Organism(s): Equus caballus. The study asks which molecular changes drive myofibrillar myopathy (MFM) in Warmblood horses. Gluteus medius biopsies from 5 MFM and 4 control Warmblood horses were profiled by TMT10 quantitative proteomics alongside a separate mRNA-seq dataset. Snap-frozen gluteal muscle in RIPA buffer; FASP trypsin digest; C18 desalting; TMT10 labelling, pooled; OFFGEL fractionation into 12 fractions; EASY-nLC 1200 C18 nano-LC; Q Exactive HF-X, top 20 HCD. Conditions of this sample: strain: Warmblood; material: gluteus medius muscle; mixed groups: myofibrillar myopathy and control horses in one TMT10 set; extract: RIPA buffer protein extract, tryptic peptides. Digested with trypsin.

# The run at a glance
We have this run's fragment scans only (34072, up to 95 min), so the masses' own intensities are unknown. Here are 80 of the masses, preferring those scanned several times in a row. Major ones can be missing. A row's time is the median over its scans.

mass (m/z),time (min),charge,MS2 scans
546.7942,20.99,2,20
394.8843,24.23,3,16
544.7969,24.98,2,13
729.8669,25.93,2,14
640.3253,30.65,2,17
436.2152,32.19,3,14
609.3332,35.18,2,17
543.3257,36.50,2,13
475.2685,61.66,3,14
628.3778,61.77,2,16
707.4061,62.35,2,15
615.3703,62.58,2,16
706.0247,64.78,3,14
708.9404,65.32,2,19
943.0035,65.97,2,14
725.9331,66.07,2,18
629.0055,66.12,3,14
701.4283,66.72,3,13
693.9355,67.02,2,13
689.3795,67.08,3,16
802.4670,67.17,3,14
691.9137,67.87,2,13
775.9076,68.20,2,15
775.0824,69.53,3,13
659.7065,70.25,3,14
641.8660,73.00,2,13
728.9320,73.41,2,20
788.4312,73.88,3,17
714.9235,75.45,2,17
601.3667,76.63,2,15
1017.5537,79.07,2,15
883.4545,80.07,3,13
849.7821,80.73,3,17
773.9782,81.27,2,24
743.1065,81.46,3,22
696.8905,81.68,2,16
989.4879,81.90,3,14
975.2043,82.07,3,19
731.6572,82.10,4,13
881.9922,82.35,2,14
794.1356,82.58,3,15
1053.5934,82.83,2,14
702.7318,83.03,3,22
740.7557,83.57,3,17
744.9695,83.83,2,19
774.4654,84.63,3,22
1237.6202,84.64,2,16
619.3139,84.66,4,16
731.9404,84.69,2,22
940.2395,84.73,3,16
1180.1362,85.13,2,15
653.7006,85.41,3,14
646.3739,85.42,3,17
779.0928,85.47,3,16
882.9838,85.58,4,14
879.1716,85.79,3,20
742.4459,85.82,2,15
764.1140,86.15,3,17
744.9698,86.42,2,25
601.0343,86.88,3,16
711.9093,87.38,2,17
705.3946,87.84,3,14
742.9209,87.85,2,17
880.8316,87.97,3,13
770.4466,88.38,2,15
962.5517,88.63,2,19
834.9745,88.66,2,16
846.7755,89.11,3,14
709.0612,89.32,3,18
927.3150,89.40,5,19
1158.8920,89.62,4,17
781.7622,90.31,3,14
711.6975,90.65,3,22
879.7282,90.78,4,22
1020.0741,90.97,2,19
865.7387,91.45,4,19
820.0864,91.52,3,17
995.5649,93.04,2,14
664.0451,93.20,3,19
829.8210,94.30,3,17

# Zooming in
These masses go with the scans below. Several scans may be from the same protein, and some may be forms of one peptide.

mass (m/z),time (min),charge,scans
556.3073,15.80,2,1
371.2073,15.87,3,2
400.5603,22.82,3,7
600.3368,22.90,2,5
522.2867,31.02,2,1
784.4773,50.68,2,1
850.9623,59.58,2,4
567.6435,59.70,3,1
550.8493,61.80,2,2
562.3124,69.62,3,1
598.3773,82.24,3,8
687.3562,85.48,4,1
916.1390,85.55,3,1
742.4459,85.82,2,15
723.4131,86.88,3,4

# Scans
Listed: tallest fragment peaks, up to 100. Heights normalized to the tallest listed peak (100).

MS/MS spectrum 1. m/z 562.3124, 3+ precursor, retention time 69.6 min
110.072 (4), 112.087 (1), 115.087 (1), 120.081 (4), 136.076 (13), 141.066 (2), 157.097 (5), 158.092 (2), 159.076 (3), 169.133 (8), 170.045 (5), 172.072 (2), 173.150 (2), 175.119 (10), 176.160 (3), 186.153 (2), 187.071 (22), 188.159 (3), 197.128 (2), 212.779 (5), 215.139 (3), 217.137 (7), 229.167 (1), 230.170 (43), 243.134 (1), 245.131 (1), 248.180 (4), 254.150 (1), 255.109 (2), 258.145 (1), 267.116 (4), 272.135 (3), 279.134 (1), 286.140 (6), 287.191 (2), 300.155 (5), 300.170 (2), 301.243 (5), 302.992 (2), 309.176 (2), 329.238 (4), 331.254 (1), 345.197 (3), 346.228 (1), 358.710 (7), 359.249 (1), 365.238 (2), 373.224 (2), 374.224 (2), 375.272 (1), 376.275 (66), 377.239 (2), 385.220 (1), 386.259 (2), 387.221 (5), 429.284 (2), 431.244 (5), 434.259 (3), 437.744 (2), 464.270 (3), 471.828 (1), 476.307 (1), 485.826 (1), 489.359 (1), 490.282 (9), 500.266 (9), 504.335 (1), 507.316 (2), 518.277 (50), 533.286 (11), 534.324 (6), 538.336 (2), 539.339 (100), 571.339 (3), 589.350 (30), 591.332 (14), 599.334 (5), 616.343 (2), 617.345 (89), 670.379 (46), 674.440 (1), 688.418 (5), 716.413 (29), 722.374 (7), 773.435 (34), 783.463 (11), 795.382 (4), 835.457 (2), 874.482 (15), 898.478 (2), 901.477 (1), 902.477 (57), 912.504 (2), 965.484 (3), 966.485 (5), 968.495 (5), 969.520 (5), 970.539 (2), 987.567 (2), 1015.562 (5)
Best match: (+229.16)-GSGSVVGELMYK(+229.16)
Match probability: 0.99
Marked peaks:
y1	376.275
y2	539.339
y3	670.379
y4	783.463
y5	912.504
y6	969.520
b1	287.191
b2	374.224
b3	431.244
b4	518.277
b5	617.345
b6	716.413
b7	773.435
b8	902.477
b9	1015.562
y1-NH3	359.249
b4-H2O	500.266
b5-H2O	599.334
a2	346.228
a4	490.282
a5	589.350
a6	688.418
a8	874.482
a9	987.567
int(VG)	157.097
int(GE-CO)	159.076
int(GE)	187.071
int(EL-CO)	215.139
int(LM-CO)	217.137
int(EL)	243.134
int(LM)	245.131
int(VGE)	286.140
int(GEL)	300.155
imm(Y)	136.076
cleaved tag	230.170
Another precursor seems to contribute: (+229.16)-VFDMLNR, 2+, precursor 562.31. Ions: y1 175.119, b2 476.307, y4 533.286, b3 591.332, b4 722.374, y6 795.382, b5 835.457

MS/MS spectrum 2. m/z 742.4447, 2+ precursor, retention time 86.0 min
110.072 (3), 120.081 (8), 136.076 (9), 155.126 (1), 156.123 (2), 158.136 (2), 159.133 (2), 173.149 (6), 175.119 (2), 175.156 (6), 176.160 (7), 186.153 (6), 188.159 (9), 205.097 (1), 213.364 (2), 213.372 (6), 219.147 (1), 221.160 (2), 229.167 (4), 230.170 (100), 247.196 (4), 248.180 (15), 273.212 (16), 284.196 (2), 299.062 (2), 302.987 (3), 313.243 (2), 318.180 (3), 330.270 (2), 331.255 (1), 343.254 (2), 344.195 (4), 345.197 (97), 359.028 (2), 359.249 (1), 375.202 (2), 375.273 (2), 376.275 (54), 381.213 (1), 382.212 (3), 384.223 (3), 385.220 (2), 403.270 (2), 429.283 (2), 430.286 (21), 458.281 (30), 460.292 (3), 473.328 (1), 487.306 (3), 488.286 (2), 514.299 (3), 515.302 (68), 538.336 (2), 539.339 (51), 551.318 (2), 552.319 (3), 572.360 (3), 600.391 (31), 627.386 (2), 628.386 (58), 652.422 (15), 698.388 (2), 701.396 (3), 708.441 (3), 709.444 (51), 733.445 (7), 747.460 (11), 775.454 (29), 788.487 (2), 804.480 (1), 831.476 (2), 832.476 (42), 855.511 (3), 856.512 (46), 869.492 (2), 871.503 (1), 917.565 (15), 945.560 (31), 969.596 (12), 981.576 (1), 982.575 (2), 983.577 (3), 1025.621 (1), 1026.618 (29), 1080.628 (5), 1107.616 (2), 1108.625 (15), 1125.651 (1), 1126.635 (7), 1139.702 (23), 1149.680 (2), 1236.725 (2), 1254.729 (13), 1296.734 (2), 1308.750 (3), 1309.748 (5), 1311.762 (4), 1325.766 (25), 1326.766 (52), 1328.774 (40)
Best match: (+229.16)-DLGLFGLYK(+229.16)
Match probability: 0.99
Marked peaks:
y1	376.275
y2	539.339
y3	652.422
y4	709.444
y5	856.512
y6	969.596
y7	1026.618
y8	1139.702
b1	345.197
b2	458.281
b3	515.302
b4	628.386
b5	775.454
b6	832.476
b7	945.560
b8	1108.625
y1-NH3	359.249
a2	430.286
a3	487.306
a4	600.391
a5	747.460
a6	804.480
a7	917.565
a8	1080.628
parent-H2O^2	733.445
int(FG)	205.097
int(LGL)	284.196
int(GLF)	318.180
int(GLFG)	375.202
imm(F)	120.081
imm(Y)	136.076
cleaved tag	230.170

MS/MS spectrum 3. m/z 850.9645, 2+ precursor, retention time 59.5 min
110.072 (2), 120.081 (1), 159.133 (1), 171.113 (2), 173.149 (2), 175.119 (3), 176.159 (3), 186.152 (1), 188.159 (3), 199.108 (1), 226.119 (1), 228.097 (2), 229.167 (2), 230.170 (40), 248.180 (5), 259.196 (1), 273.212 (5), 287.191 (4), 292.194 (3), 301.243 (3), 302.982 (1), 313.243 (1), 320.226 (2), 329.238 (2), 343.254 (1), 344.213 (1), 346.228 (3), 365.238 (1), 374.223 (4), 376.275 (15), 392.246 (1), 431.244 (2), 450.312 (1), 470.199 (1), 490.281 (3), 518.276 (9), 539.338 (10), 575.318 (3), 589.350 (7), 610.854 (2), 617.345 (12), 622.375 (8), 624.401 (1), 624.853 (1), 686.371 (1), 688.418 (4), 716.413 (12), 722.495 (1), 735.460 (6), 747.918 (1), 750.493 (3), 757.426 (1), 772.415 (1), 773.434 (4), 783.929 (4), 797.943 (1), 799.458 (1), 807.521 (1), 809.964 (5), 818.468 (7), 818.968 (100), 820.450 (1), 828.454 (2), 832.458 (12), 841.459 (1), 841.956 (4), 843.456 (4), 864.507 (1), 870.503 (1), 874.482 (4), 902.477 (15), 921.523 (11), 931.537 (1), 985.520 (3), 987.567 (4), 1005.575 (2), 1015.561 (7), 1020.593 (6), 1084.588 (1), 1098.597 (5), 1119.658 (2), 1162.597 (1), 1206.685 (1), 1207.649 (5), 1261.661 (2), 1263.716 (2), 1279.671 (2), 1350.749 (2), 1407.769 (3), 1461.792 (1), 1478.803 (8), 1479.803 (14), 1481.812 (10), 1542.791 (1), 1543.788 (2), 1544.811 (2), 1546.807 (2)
Relative to scan 1, the neutral mass is about 16.00 Da heavier. Shared peaks include that scan's b4, b5, b6, b7, b8, b9, y1 and y2. Moved by the same mass: scan 1's y3 to 686.371, y4 to 799.458, y6 to 985.520.
Best match: (+229.16)-GSGSVVGELM(+15.99)YK(+229.16)
Match probability: 0.99
Marked peaks:
y1	376.275
y2	539.338
y3	686.371
y4	799.458
y6	985.520
y7	1084.588
b1	287.191
b2	374.223
b3	431.244
b4	518.276
b5	617.345
b6	716.413
b7	773.434
b8	902.477
b9	1015.561
b10	1162.597
y3-CH4SO	622.375
y4-CH4SO	735.460
y5-CH4SO	864.507
y6-CH4SO	921.523
y7-CH4SO	1020.593
y8-CH4SO	1119.658
y9-CH4SO	1206.685
y10-CH4SO	1263.716
y11-CH4SO	1350.749
b10-CH4SO	1098.597
b11-CH4SO	1261.661
a1	259.196
a2	346.228
a4	490.281
a5	589.350
a6	688.418
a8	874.482
a9	987.567
parent-CH4SO^2	818.968
parent-H2O^2	841.956
cleaved tag	230.170

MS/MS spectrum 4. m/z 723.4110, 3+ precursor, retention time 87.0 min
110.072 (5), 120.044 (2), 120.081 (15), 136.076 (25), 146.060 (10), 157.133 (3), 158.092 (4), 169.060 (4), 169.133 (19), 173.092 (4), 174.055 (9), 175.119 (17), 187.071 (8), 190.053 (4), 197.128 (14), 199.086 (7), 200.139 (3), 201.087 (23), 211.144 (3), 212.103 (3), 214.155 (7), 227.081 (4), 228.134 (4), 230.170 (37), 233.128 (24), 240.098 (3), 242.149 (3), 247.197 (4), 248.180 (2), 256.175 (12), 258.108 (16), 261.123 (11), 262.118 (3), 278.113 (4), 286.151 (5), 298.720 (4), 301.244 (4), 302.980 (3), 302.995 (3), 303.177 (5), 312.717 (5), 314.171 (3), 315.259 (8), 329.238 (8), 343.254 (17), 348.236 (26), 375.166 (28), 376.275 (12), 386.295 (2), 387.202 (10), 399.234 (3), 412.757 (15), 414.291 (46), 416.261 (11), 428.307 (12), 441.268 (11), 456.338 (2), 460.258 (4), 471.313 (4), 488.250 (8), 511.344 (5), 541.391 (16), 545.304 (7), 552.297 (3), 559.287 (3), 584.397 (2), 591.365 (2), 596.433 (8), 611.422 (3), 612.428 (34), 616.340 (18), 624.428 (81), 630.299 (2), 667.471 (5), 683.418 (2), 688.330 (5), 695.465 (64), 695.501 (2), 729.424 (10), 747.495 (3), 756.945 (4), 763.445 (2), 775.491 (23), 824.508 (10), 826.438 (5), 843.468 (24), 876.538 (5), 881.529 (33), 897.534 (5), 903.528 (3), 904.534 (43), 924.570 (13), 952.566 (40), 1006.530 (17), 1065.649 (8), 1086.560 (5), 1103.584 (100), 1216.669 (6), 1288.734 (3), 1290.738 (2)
Best match: (+229.16)-IAPLAEGALPYNLAELQR
Match probability: 0.99
Marked peaks:
y1	175.119
y2	303.177
y3	416.261
y4	545.304
y5	616.340
y6	729.424
y7	843.468
y8	1006.530
y9	1103.584
y9^2	552.297
y10	1216.669
b1	343.254
b2	414.291
b3	511.344
b4	624.428
b5	695.465
b6	824.508
b7	881.529
b8	952.566
b9	1065.649
y1-NH3	158.092
y2-NH3	286.151
y3-NH3	399.234
y7-NH3	826.438
y9-NH3	1086.560
a1	315.259
a2	386.295
a4	596.433
a5	667.471
a8	924.570
int(EG-H2O)	169.060
int(AE-CO)	173.092
int(EG)	187.071
int(NL-CO)	200.139
int(AE)	201.087
int(PL)	211.144
int(LQ-CO)	214.155
int(NL)	228.134
int(PY-CO)	233.128
int(AEG-H2O)	240.098
int(LQ)	242.149
int(AEG)	258.108
int(PY)	261.123
int(YN)	278.113
int(LAE)	314.171
int(PYN)	375.166
int(LPYN)	488.250
int(PYNLA)	559.287
int(PYNLAE)	688.330
imm(Y)	136.076
cleaved tag	230.170

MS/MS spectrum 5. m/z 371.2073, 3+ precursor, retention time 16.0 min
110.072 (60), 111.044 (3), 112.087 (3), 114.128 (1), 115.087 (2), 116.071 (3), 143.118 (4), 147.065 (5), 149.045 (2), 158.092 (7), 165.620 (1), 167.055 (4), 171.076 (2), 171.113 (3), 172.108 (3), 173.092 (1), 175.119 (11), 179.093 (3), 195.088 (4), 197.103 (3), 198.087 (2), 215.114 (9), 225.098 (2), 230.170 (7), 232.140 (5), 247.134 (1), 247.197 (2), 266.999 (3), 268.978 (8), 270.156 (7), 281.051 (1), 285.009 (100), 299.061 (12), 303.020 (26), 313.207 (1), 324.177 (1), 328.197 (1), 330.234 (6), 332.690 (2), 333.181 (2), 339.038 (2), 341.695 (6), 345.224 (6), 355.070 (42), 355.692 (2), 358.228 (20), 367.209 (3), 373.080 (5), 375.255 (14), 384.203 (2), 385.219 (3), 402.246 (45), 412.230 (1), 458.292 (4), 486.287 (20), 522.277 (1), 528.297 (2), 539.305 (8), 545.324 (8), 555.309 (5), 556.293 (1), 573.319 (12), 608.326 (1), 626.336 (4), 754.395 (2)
Best match: (+229.16)-QQSHGLGR
Match probability: 0.99
Marked peaks:
y1	175.119
y2	232.140
y3	345.224
y4	402.246
y5	539.305
y5^2	270.156
y6	626.336
y7	754.395
b1	358.228
b2	486.287
b3	573.319
b4^2	355.692
b5^2	384.203
y1-NH3	158.092
y2-NH3	215.114
y3-NH3	328.197
y4-NH3	385.219
y5-NH3	522.277
y6-H2O	608.326
b3-H2O	555.309
b3-NH3	556.293
a1	330.234
a2	458.292
a3	545.324
int(GL-CO)	143.118
int(GL)	171.113
int(HG)	195.088
int(SH-CO)	197.103
int(SH)	225.098
imm(H)	110.072
imm(R-NH3)	112.087
cleaved tag	230.170

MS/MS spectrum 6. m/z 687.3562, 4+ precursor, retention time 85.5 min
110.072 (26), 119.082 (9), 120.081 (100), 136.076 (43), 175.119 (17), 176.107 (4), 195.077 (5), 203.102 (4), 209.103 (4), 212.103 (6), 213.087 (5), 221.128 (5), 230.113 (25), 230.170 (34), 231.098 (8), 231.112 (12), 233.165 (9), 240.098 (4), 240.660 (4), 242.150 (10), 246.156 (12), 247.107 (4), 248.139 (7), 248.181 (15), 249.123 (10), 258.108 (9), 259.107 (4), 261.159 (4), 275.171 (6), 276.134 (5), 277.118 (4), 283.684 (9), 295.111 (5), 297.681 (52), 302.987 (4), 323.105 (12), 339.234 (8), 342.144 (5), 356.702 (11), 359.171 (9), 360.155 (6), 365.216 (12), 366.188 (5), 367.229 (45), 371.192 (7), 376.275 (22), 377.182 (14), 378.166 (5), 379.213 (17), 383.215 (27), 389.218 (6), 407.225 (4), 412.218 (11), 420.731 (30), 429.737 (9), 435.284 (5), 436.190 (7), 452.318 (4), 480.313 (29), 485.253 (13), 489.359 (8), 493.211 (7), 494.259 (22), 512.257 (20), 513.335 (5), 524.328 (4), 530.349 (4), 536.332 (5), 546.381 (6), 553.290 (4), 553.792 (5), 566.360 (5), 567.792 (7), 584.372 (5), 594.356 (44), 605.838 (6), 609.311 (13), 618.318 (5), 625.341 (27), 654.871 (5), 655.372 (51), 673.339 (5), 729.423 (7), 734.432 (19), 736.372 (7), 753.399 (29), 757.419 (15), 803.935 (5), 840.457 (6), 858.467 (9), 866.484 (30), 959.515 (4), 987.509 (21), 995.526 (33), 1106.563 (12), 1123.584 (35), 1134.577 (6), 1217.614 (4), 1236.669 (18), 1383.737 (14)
Best match: (+229.16)-HLNYTEFTQFLQELQLEHAR
Match probability: 0.99
Marked peaks:
y1	175.119
y2	246.156
y3	383.215
y4	512.257
y5	625.341
y6	753.399
y7	866.484
y8	995.526
y9	1123.584
y10	1236.669
y11	1383.737
b1	367.229
b2	480.313
b2^2	240.660
b3	594.356
b3^2	297.681
b4	757.419
b4^2	379.213
b5	858.467
b5^2	429.737
b6	987.509
b6^2	494.259
b7	1134.577
b7^2	567.792
b8^2	618.318
y3-NH3	366.188
y6-NH3	736.372
y9-NH3	1106.563
y9-H2O^2	553.290
b5-H2O	840.457
b5-H2O^2	420.731
b6-H2O^2	485.253
b8-H2O	1217.614
b8-H2O^2	609.311
b9-H2O^2	673.339
a1	339.234
a2	452.318
a3	566.360
a4	729.423
a6	959.515
int(TE-CO)	203.102
int(HA)	209.103
int(TQ-H2O)	212.103
int(TE-H2O)	213.087
int(FT-CO)	221.128
int(TQ)	230.113
int(TE)	231.098
int(FT-H2O)	231.112
int(FL-CO)	233.165
int(QE-H2O)	240.098
int(LQ)	242.150
int(QF-CO)	248.139
int(FT)	249.123
int(QE)	258.108
int(EF-H2O)	259.107
int(FL)	261.159
int(QF)	276.134
int(EF)	277.118
int(FTQ-H2O)	359.171
int(TEF-H2O)	360.155
int(LQE)	371.192
int(FTQ)	377.182
int(TEF)	378.166
int(QFL)	389.218
imm(H)	110.072
imm(F)	120.081
imm(Y)	136.076
cleaved tag	230.170
y9-H2O^2 isotope	553.792

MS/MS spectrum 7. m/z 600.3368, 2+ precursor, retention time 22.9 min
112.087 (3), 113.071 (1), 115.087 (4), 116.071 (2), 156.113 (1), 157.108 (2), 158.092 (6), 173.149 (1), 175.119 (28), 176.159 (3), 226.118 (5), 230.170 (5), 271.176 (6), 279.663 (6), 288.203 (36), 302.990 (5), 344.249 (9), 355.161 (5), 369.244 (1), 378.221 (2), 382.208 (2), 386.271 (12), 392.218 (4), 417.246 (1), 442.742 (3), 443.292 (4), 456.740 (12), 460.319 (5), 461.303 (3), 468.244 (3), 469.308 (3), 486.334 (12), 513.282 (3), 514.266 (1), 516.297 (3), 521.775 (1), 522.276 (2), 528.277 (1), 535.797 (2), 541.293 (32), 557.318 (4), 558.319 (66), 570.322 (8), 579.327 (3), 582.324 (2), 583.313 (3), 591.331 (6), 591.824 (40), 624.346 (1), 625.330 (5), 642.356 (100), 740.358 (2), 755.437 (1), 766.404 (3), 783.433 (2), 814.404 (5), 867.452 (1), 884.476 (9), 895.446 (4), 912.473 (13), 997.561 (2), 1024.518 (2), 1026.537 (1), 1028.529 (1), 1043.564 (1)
Best match: (+229.16)-RGDPQELR
Match probability: 0.99
Marked peaks:
y1	175.119
y2	288.203
y3	417.246
y5	642.356
y7	814.404
b1	386.271
b2	443.292
b3	558.319
b5	783.433
b5^2	392.218
b6	912.473
b6^2	456.740
b7^2	513.282
y1-H2O	157.108
y1-NH3	158.092
y2-NH3	271.176
y4-NH3	528.277
y5-H2O	624.346
y5-NH3	625.330
y6-NH3	740.358
b3-NH3	541.293
b5-NH3	766.404
b6-NH3	895.446
a5	755.437
a6	884.476
parent-H2O^2	591.331
parent-NH3^2	591.824
int(PQ)	226.118
int(PQE)	355.161
int(PQEL)	468.244
imm(R-NH3)	112.087
cleaved tag	230.170

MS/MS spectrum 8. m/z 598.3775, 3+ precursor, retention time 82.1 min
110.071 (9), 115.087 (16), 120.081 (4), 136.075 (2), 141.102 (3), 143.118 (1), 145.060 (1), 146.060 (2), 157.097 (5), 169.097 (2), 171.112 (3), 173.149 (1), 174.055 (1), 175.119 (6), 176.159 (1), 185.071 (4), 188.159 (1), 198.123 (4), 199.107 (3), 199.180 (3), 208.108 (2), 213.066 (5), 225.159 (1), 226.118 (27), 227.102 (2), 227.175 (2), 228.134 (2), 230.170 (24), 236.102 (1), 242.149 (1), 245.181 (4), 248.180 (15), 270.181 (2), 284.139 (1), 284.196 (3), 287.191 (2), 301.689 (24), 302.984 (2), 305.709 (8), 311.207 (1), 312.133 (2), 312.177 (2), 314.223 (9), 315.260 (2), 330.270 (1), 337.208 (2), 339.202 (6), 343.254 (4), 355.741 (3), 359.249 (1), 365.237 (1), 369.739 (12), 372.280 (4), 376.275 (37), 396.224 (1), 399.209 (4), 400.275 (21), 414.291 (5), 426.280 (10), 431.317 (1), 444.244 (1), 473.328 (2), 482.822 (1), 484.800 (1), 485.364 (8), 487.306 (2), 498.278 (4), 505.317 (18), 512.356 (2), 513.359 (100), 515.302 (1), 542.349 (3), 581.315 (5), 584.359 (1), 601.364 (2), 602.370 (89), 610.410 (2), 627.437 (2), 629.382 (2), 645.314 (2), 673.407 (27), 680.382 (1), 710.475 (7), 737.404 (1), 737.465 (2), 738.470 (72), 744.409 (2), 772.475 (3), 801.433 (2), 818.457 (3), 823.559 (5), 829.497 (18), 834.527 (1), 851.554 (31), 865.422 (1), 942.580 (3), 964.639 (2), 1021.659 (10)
Best match: (+229.16)-GLIPQLIGVAPEK(+229.16)
Match probability: 0.80
Close rivals: (+229.16)-GLLPQLLGVAPEK(+229.16), probability 0.20
Marked peaks (first sequence):
y1	376.275
y2	505.317
y3	602.370
y3^2	301.689
y4	673.407
y4^2	337.208
y5	772.475
y6	829.497
y7	942.580
b1	287.191
b2	400.275
b3	513.359
b4	610.410
b5	738.470
b6	851.554
b7	964.639
b8	1021.659
y1-NH3	359.249
y2-H2O	487.306
y3-H2O	584.359
b6-NH3	834.527
a2	372.280
a3	485.364
a5	710.475
a6	823.559
int(AP-CO)	141.102
int(IG-CO)	143.118
int(GV)	157.097
int(AP)	169.097
int(IG)	171.112
int(PQ-CO)	198.123
int(PE-CO)	199.107
int(LI-CO)	199.180
int(PQ)	226.118
int(PE)	227.102
int(LI)	227.175
int(GVA)	228.134
int(QL)	242.149
int(IGV)	270.181
int(LIG)	284.196
int(IPQ)	339.202
cleaved tag	230.170

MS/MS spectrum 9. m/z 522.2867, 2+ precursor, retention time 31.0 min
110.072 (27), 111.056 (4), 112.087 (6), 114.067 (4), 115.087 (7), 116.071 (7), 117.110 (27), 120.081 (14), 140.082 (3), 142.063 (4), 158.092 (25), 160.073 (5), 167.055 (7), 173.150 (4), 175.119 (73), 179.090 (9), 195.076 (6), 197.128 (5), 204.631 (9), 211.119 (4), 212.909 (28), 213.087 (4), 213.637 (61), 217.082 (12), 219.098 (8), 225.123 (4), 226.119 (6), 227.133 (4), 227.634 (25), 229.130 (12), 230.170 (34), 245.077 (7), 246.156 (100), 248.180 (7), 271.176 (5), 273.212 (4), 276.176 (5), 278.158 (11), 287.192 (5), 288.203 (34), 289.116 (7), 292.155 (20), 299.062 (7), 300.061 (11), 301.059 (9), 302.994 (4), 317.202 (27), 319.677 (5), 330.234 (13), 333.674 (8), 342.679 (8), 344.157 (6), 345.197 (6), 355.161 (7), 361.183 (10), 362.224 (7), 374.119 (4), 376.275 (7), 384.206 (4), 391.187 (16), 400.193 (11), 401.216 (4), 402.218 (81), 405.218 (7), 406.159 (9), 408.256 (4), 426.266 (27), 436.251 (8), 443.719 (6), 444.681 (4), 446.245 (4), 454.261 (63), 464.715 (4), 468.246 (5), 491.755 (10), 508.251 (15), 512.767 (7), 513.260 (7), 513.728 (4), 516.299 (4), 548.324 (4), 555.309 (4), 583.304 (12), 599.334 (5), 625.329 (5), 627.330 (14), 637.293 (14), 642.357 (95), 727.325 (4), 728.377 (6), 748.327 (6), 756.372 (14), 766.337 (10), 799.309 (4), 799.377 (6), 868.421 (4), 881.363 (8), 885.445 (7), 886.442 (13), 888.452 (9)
Compared with scan 7, this peptide measures about 156.10 Da lighter. Recurring here: scan 7's y1, y2 and y5. Moved by the same mass: that scan's b2 to 287.192 (b1 here), b3 to 402.218 (b2 here), b5 to 627.330 (b4 here), b6 to 756.372 (b5 here).
Best match: (+229.16)-GDPQELR
Match probability: 0.70
Close rivals: none of these, probability 0.30
Marked peaks:
y1	175.119
y2	288.203
y5	642.357
b1	287.192
b2	402.218
b4	627.330
b5	756.372
y1-NH3	158.092
y2-NH3	271.176
y5-NH3	625.329
b2-H2O	384.206
a4	599.334
a5	728.377
int(PQE)	355.161
int(PQEL)	468.246
imm(R-NH3)	112.087
cleaved tag	230.170

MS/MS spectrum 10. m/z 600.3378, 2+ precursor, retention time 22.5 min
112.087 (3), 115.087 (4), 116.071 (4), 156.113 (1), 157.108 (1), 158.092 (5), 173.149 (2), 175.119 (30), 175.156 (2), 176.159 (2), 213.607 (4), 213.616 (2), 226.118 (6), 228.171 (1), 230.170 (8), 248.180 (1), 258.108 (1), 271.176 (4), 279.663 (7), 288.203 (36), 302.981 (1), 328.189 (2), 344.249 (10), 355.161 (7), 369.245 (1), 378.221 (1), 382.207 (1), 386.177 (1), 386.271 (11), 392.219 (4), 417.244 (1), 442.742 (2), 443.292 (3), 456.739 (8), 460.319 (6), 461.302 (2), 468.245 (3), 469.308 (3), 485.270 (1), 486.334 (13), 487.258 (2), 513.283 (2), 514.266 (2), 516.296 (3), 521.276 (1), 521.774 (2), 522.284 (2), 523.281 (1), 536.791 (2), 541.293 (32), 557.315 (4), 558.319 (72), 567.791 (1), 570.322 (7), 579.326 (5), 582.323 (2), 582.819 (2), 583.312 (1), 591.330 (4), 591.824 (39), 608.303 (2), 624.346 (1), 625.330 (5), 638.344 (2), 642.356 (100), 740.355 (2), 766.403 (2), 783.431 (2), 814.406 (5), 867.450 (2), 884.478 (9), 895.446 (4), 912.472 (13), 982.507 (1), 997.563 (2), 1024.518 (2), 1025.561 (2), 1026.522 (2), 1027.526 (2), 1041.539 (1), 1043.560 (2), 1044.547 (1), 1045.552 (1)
The same precursor as scan 7 and at about the same time. The peaks in common include that scan's b6, b6^2, b7^2, y1, y2, y3, y5 and y7.
Best match: (+229.16)-RGDPQELR
Match probability: 0.99
Marked peaks:
y1	175.119
y2	288.203
y3	417.244
y5	642.356
y7	814.406
b1	386.271
b2	443.292
b3	558.319
b4^2	328.189
b5	783.431
b5^2	392.219
b6	912.472
b6^2	456.739
b7	1025.561
b7^2	513.283
y1-H2O	157.108
y1-NH3	158.092
y2-NH3	271.176
y5-H2O	624.346
y5-NH3	625.330
y6-NH3	740.355
b3-NH3	541.293
b4-NH3	638.344
b5-NH3	766.403
b6-NH3	895.446
a6	884.478
a7	997.563
parent-H2O^2	591.330
parent-NH3^2	591.824
int(PQ)	226.118
int(QE)	258.108
int(PQE)	355.161
int(PQEL)	468.245
imm(R-NH3)	112.087
cleaved tag	230.170

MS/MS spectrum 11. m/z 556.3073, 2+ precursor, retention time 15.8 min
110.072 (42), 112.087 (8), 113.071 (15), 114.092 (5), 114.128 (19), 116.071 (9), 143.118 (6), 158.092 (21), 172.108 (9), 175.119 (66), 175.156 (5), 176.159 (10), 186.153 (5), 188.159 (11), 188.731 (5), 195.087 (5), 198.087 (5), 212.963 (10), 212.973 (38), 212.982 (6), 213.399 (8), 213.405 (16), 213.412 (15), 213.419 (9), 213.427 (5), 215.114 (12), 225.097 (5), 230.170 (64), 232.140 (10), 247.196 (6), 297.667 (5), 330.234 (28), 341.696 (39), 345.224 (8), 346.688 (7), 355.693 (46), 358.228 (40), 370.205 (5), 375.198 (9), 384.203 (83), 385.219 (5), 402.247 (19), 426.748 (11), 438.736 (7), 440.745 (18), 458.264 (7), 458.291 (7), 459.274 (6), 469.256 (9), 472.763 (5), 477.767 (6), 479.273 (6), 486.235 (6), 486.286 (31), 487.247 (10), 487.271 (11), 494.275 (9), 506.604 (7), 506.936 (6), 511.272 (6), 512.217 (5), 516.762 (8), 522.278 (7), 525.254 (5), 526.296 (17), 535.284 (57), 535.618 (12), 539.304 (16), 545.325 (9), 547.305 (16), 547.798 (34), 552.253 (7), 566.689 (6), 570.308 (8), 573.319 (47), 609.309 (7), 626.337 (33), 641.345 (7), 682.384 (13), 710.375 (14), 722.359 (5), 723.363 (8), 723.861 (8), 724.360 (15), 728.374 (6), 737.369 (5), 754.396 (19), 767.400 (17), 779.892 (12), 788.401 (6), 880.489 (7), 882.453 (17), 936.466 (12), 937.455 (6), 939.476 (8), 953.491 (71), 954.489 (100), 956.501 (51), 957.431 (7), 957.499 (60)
The same neutral mass as scan 5, at another charge and at about the same time. Recurring here: scan 5's b5^2, y1, y2, y3, y4, y5, y6 and y7.
Best match: (+229.16)-QQSHGLGR
Match probability: 0.99
Marked peaks:
y1	175.119
y2	232.140
y3	345.224
y4	402.247
y5	539.304
y6	626.337
y7	754.396
b1	358.228
b2	486.286
b3	573.319
b4	710.375
b4^2	355.693
b5	767.400
b5^2	384.203
b6	880.489
b6^2	440.745
b7^2	469.256
y1-NH3	158.092
y2-NH3	215.114
y4-NH3	385.219
y5-NH3	522.278
y6-NH3	609.309
y7-NH3	737.369
b4-H2O^2	346.688
b5-H2O^2	375.198
a1	330.234
a2	458.291
a3	545.325
a4	682.384
parent-H2O^2	547.305
parent-NH3^2	547.798
int(HG)	195.087
int(SH)	225.097
imm(H)	110.072
imm(R-NH3)	112.087
cleaved tag	230.170

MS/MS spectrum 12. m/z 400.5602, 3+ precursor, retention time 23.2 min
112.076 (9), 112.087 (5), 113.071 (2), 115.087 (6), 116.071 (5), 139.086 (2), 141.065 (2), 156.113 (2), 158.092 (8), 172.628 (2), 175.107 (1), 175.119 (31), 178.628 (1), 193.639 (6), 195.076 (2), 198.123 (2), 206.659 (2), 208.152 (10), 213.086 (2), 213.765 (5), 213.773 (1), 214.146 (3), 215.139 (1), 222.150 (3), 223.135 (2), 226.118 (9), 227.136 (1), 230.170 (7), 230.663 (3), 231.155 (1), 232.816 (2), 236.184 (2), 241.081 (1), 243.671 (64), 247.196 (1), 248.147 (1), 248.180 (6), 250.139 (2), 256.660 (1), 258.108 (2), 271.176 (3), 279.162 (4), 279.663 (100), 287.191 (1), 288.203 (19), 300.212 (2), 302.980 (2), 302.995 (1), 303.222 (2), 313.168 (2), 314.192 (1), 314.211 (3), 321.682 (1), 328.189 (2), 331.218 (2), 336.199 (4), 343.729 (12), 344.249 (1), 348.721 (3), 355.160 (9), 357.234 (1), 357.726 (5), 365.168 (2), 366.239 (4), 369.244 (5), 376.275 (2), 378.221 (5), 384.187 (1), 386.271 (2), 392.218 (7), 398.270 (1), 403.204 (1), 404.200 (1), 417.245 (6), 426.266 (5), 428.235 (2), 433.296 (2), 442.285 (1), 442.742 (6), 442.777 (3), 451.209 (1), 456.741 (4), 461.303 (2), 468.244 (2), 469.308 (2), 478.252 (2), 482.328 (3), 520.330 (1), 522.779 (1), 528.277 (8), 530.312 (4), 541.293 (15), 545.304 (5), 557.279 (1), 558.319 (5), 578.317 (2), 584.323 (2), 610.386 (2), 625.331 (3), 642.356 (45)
The same neutral mass as scan 7, at another charge and at about the same time. Recurring here: that scan's b1, b3, b5^2, b6^2, y1, y2, y3 and y5.
Best match: (+229.16)-RGDPQELR
Match probability: 0.99
Marked peaks:
y1	175.119
y2	288.203
y3	417.245
y4	545.304
y5	642.356
y5^2	321.682
b1	386.271
b1^2	193.639
b2^2	222.150
b3	558.319
b3^2	279.663
b4^2	328.189
b5^2	392.218
b6^2	456.741
y1-NH3	158.092
y2-NH3	271.176
y4-NH3	528.277
y5-NH3	625.331
y5-NH3^2	313.168
b2-NH3	426.266
b3-NH3	541.293
int(PQ-CO)	198.123
int(DP)	213.086
int(PQ)	226.118
int(QE)	258.108
int(PQE)	355.160
int(PQEL)	468.244
imm(R-NH3)	112.087
cleaved tag	230.170

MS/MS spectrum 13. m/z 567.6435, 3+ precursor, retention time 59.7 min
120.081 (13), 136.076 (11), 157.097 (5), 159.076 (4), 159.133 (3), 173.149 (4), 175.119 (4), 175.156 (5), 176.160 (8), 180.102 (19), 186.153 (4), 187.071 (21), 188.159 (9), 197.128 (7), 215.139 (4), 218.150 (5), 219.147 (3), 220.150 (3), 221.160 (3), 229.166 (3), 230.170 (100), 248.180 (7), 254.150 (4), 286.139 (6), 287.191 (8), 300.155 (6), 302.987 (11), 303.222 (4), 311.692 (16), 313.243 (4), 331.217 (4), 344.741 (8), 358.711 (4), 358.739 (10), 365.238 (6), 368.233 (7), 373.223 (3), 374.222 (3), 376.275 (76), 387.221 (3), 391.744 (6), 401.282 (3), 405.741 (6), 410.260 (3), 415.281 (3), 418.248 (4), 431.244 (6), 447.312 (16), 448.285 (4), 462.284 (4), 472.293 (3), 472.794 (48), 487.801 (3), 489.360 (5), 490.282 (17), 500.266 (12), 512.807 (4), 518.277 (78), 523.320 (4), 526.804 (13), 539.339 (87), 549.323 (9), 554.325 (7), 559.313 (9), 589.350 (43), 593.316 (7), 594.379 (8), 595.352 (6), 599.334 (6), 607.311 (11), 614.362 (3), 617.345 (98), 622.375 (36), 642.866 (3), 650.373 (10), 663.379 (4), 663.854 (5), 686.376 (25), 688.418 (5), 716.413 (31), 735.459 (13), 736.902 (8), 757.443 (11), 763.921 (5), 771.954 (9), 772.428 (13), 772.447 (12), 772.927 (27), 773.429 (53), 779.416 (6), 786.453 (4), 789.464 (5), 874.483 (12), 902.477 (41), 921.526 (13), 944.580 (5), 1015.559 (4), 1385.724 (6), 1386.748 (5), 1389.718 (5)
The same neutral mass as scan 3, at another charge and at about the same time. Recurring here: that scan's b5, b6, b7, b8, b9, y1, y2 and y3.
Best match: (+229.16)-GSGSVVGELM(+15.99)YK(+229.16)
Match probability: 0.99
Marked peaks:
y1	376.275
y2	539.339
y3	686.376
b1	287.191
b2	374.222
b3	431.244
b4	518.277
b5	617.345
b6	716.413
b7	773.429
b8	902.477
b9	1015.559
y3-CH4SO	622.375
y4-CH4SO	735.459
y6-CH4SO	921.526
b4-H2O	500.266
b5-H2O	599.334
a4	490.282
a5	589.350
a6	688.418
a8	874.483
int(VG)	157.097
int(GE-CO)	159.076
int(GE)	187.071
int(VGE)	286.139
int(GEL)	300.155
imm(Y)	136.076
cleaved tag	230.170

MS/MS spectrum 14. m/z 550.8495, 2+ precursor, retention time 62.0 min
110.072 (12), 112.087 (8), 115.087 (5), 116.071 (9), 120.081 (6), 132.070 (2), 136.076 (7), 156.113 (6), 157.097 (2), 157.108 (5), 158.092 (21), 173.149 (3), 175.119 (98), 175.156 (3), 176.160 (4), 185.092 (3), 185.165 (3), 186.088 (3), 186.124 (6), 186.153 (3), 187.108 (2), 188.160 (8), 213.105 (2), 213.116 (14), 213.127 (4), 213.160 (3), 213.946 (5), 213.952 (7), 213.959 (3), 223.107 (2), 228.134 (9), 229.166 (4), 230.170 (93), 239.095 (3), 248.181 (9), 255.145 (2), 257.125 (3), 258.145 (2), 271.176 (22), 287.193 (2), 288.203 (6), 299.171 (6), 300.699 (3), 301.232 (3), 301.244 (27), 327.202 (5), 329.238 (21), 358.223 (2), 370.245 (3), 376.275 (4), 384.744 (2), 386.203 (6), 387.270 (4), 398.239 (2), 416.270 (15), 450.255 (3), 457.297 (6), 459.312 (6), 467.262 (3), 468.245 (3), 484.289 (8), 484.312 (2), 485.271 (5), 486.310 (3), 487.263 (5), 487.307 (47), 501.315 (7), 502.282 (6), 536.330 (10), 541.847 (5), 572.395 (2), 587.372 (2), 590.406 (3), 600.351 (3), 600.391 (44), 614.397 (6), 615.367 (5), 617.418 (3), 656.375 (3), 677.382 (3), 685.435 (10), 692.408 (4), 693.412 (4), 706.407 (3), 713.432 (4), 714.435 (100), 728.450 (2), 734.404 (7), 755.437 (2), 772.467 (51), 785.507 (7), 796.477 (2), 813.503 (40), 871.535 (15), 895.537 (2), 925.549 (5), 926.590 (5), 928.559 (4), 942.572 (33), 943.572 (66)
Best match: (+229.16)-VSALNVLR
Match probability: 0.99
Marked peaks:
y1	175.119
y2	288.203
y3	387.270
y4	501.315
y5	614.397
y6	685.435
y7	772.467
b1	329.238
b2	416.270
b3	487.307
b4	600.391
b5	714.435
b6	813.503
b7	926.590
y1-H2O	157.108
y1-NH3	158.092
y2-NH3	271.176
y3-NH3	370.245
y4-NH3	484.289
y7-NH3	755.437
b6-NH3	796.477
a1	301.244
a3	459.312
a4	572.395
a6	785.507
parent-H2O^2	541.847
int(VL-CO)	185.165
int(VL)	213.160
int(LN)	228.134
int(ALN)	299.171
int(LNV)	327.202
int(SALN)	386.203
int(ALNV)	398.239
imm(R-NH3)	112.087
cleaved tag	230.170

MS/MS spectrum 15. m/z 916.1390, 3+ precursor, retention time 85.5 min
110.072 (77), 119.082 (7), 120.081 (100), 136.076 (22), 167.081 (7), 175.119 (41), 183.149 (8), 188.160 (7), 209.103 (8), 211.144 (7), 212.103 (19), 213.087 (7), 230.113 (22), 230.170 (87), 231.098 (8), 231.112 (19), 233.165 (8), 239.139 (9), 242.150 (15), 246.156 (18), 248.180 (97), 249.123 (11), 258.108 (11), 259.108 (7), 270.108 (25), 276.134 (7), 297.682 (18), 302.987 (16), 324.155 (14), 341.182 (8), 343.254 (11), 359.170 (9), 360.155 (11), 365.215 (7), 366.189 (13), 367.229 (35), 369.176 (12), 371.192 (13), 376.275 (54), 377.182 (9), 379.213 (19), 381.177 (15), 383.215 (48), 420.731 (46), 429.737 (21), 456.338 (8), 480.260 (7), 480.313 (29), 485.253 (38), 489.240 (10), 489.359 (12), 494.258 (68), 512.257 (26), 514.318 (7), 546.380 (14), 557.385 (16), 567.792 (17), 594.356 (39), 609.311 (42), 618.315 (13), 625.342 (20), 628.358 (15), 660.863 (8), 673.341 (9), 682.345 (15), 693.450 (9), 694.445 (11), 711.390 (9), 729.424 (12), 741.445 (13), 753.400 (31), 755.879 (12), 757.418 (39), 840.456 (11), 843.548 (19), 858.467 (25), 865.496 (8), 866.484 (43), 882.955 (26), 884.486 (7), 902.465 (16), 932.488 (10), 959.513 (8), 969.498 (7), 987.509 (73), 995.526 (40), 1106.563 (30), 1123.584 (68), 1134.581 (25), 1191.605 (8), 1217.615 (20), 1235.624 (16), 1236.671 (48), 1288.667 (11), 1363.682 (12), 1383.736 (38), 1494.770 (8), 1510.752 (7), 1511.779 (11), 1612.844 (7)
Same neutral mass as scan 6, in a different charge state and at about the same time. Shared peaks include scan 6's y4, y5, y6, y7, y8, y9, y10 and y11.
Best match: (+229.16)-HLNYTEFTQFLQELQLEHAR
Match probability: 0.99
Marked peaks:
y1	175.119
y2	246.156
y3	383.215
y4	512.257
y5	625.342
y6	753.400
y7	866.484
y8	995.526
y9	1123.584
y10	1236.671
y11	1383.736
y13	1612.844
b1	367.229
b2	480.313
b3	594.356
b3^2	297.682
b4	757.418
b4^2	379.213
b5	858.467
b5^2	429.737
b6	987.509
b6^2	494.258
b7	1134.581
b7^2	567.792
b8	1235.624
b8^2	618.315
b9	1363.682
b9^2	682.345
b10	1510.752
b10^2	755.879
y3-NH3	366.189
y9-NH3	1106.563
y12-NH3	1494.770
b5-H2O	840.456
b5-H2O^2	420.731
b6-H2O	969.498
b6-H2O^2	485.253
b8-H2O	1217.615
b8-H2O^2	609.311
b9-H2O^2	673.341
a4	729.424
a6	959.513
int(HA)	209.103
int(TQ-H2O)	212.103
int(TE-H2O)	213.087
int(TQ)	230.113
int(TE)	231.098
int(FT-H2O)	231.112
int(LQ)	242.150
int(FT)	249.123
int(QE)	258.108
int(QF)	276.134
int(FTQ-H2O)	359.170
int(LQE)	371.192
int(FTQ)	377.182
imm(H)	110.072
imm(F)	120.081
imm(Y)	136.076
cleaved tag	230.170

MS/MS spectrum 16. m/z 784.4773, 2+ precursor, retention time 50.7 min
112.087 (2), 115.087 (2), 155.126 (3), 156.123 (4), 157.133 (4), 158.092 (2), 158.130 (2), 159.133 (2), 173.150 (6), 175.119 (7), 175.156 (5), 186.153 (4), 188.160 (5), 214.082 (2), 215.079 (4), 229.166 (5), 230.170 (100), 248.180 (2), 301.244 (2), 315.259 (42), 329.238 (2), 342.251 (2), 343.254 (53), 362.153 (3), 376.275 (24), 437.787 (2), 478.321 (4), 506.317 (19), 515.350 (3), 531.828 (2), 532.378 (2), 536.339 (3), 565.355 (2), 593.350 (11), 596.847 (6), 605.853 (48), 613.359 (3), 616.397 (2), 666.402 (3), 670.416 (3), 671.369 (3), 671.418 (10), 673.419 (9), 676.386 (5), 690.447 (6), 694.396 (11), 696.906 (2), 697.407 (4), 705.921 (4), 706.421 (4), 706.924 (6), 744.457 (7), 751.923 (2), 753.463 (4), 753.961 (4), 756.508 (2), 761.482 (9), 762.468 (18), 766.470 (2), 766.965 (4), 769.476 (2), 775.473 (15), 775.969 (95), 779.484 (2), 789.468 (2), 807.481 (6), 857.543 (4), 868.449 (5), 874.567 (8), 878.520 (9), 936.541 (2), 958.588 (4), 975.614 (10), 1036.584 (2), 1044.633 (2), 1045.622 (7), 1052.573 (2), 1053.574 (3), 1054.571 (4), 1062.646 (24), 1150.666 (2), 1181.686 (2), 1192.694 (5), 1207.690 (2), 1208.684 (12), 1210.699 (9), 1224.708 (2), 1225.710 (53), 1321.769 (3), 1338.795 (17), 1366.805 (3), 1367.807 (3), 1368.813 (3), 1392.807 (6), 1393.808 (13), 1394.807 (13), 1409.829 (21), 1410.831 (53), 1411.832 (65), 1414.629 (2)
Best match: (+229.16)-IYSTLAGTRK(+229.16)
Match probability: 0.99
Marked peaks:
y1	376.275
y2	532.378
y4	690.447
y5	761.482
y6	874.567
y6^2	437.787
y7	975.614
y8	1062.646
y8^2	531.828
y9	1225.710
y9^2	613.359
b1	343.254
b2	506.317
b3	593.350
b4	694.396
b5	807.481
b6	878.520
b8	1036.584
b9	1192.694
b9^2	596.847
y2-NH3	515.350
y3-NH3	616.397
y4-NH3	673.419
y5-NH3	744.457
y6-NH3	857.543
y7-NH3	958.588
y8-H2O	1044.633
y8-NH3	1045.622
y9-H2O	1207.690
y9-NH3	1208.684
b4-H2O	676.386
b5-H2O	789.468
a1	315.259
a2	478.321
a3	565.355
a4	666.402
a5	779.484
parent-H2O^2	775.473
parent-NH3^2	775.969
imm(R-NH3)	112.087
cleaved tag	230.170

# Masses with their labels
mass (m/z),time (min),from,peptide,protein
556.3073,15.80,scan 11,(+229.16)-QQSHGLGR,SLC25A12
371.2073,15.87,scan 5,(+229.16)-QQSHGLGR,SLC25A12
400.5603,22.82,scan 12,(+229.16)-RGDPQELR,SLC25A12
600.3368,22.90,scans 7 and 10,(+229.16)-RGDPQELR,SLC25A12
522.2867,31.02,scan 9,(+229.16)-GDPQELR (uncertain),"SLC25A12, if the peptide is right"
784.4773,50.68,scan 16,(+229.16)-IYSTLAGTRK(+229.16),SLC25A12
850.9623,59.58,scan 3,(+229.16)-GSGSVVGELM(+15.99)YK(+229.16),SLC25A12
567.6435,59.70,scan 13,(+229.16)-GSGSVVGELM(+15.99)YK(+229.16),SLC25A12
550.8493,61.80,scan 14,(+229.16)-VSALNVLR,SLC25A12
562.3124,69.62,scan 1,(+229.16)-GSGSVVGELMYK(+229.16),SLC25A12
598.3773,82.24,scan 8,(+229.16)-GLIPQLIGVAPEK(+229.16) (I or L uncertain),SLC25A12
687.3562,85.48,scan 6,(+229.16)-HLNYTEFTQFLQELQLEHAR,SLC25A12
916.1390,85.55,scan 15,(+229.16)-HLNYTEFTQFLQELQLEHAR,SLC25A12
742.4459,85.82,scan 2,(+229.16)-DLGLFGLYK(+229.16),SLC25A12
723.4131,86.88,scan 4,(+229.16)-IAPLAEGALPYNLAELQR,SLC25A12

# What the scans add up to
- Scans 1, 2, 3, 4, 5, 6, 7, 8, 10, 11, 12, 13, 14, 15 and 16: 9 peptides of Solute carrier family 25 member 12 (SLC25A12, F6Z6J3). These scans cover residues 24-31, 158-177, 249-258, 306-331, 373-384, 405-417 and 480-496 of its 691 residues. Scan 9 may belong here too.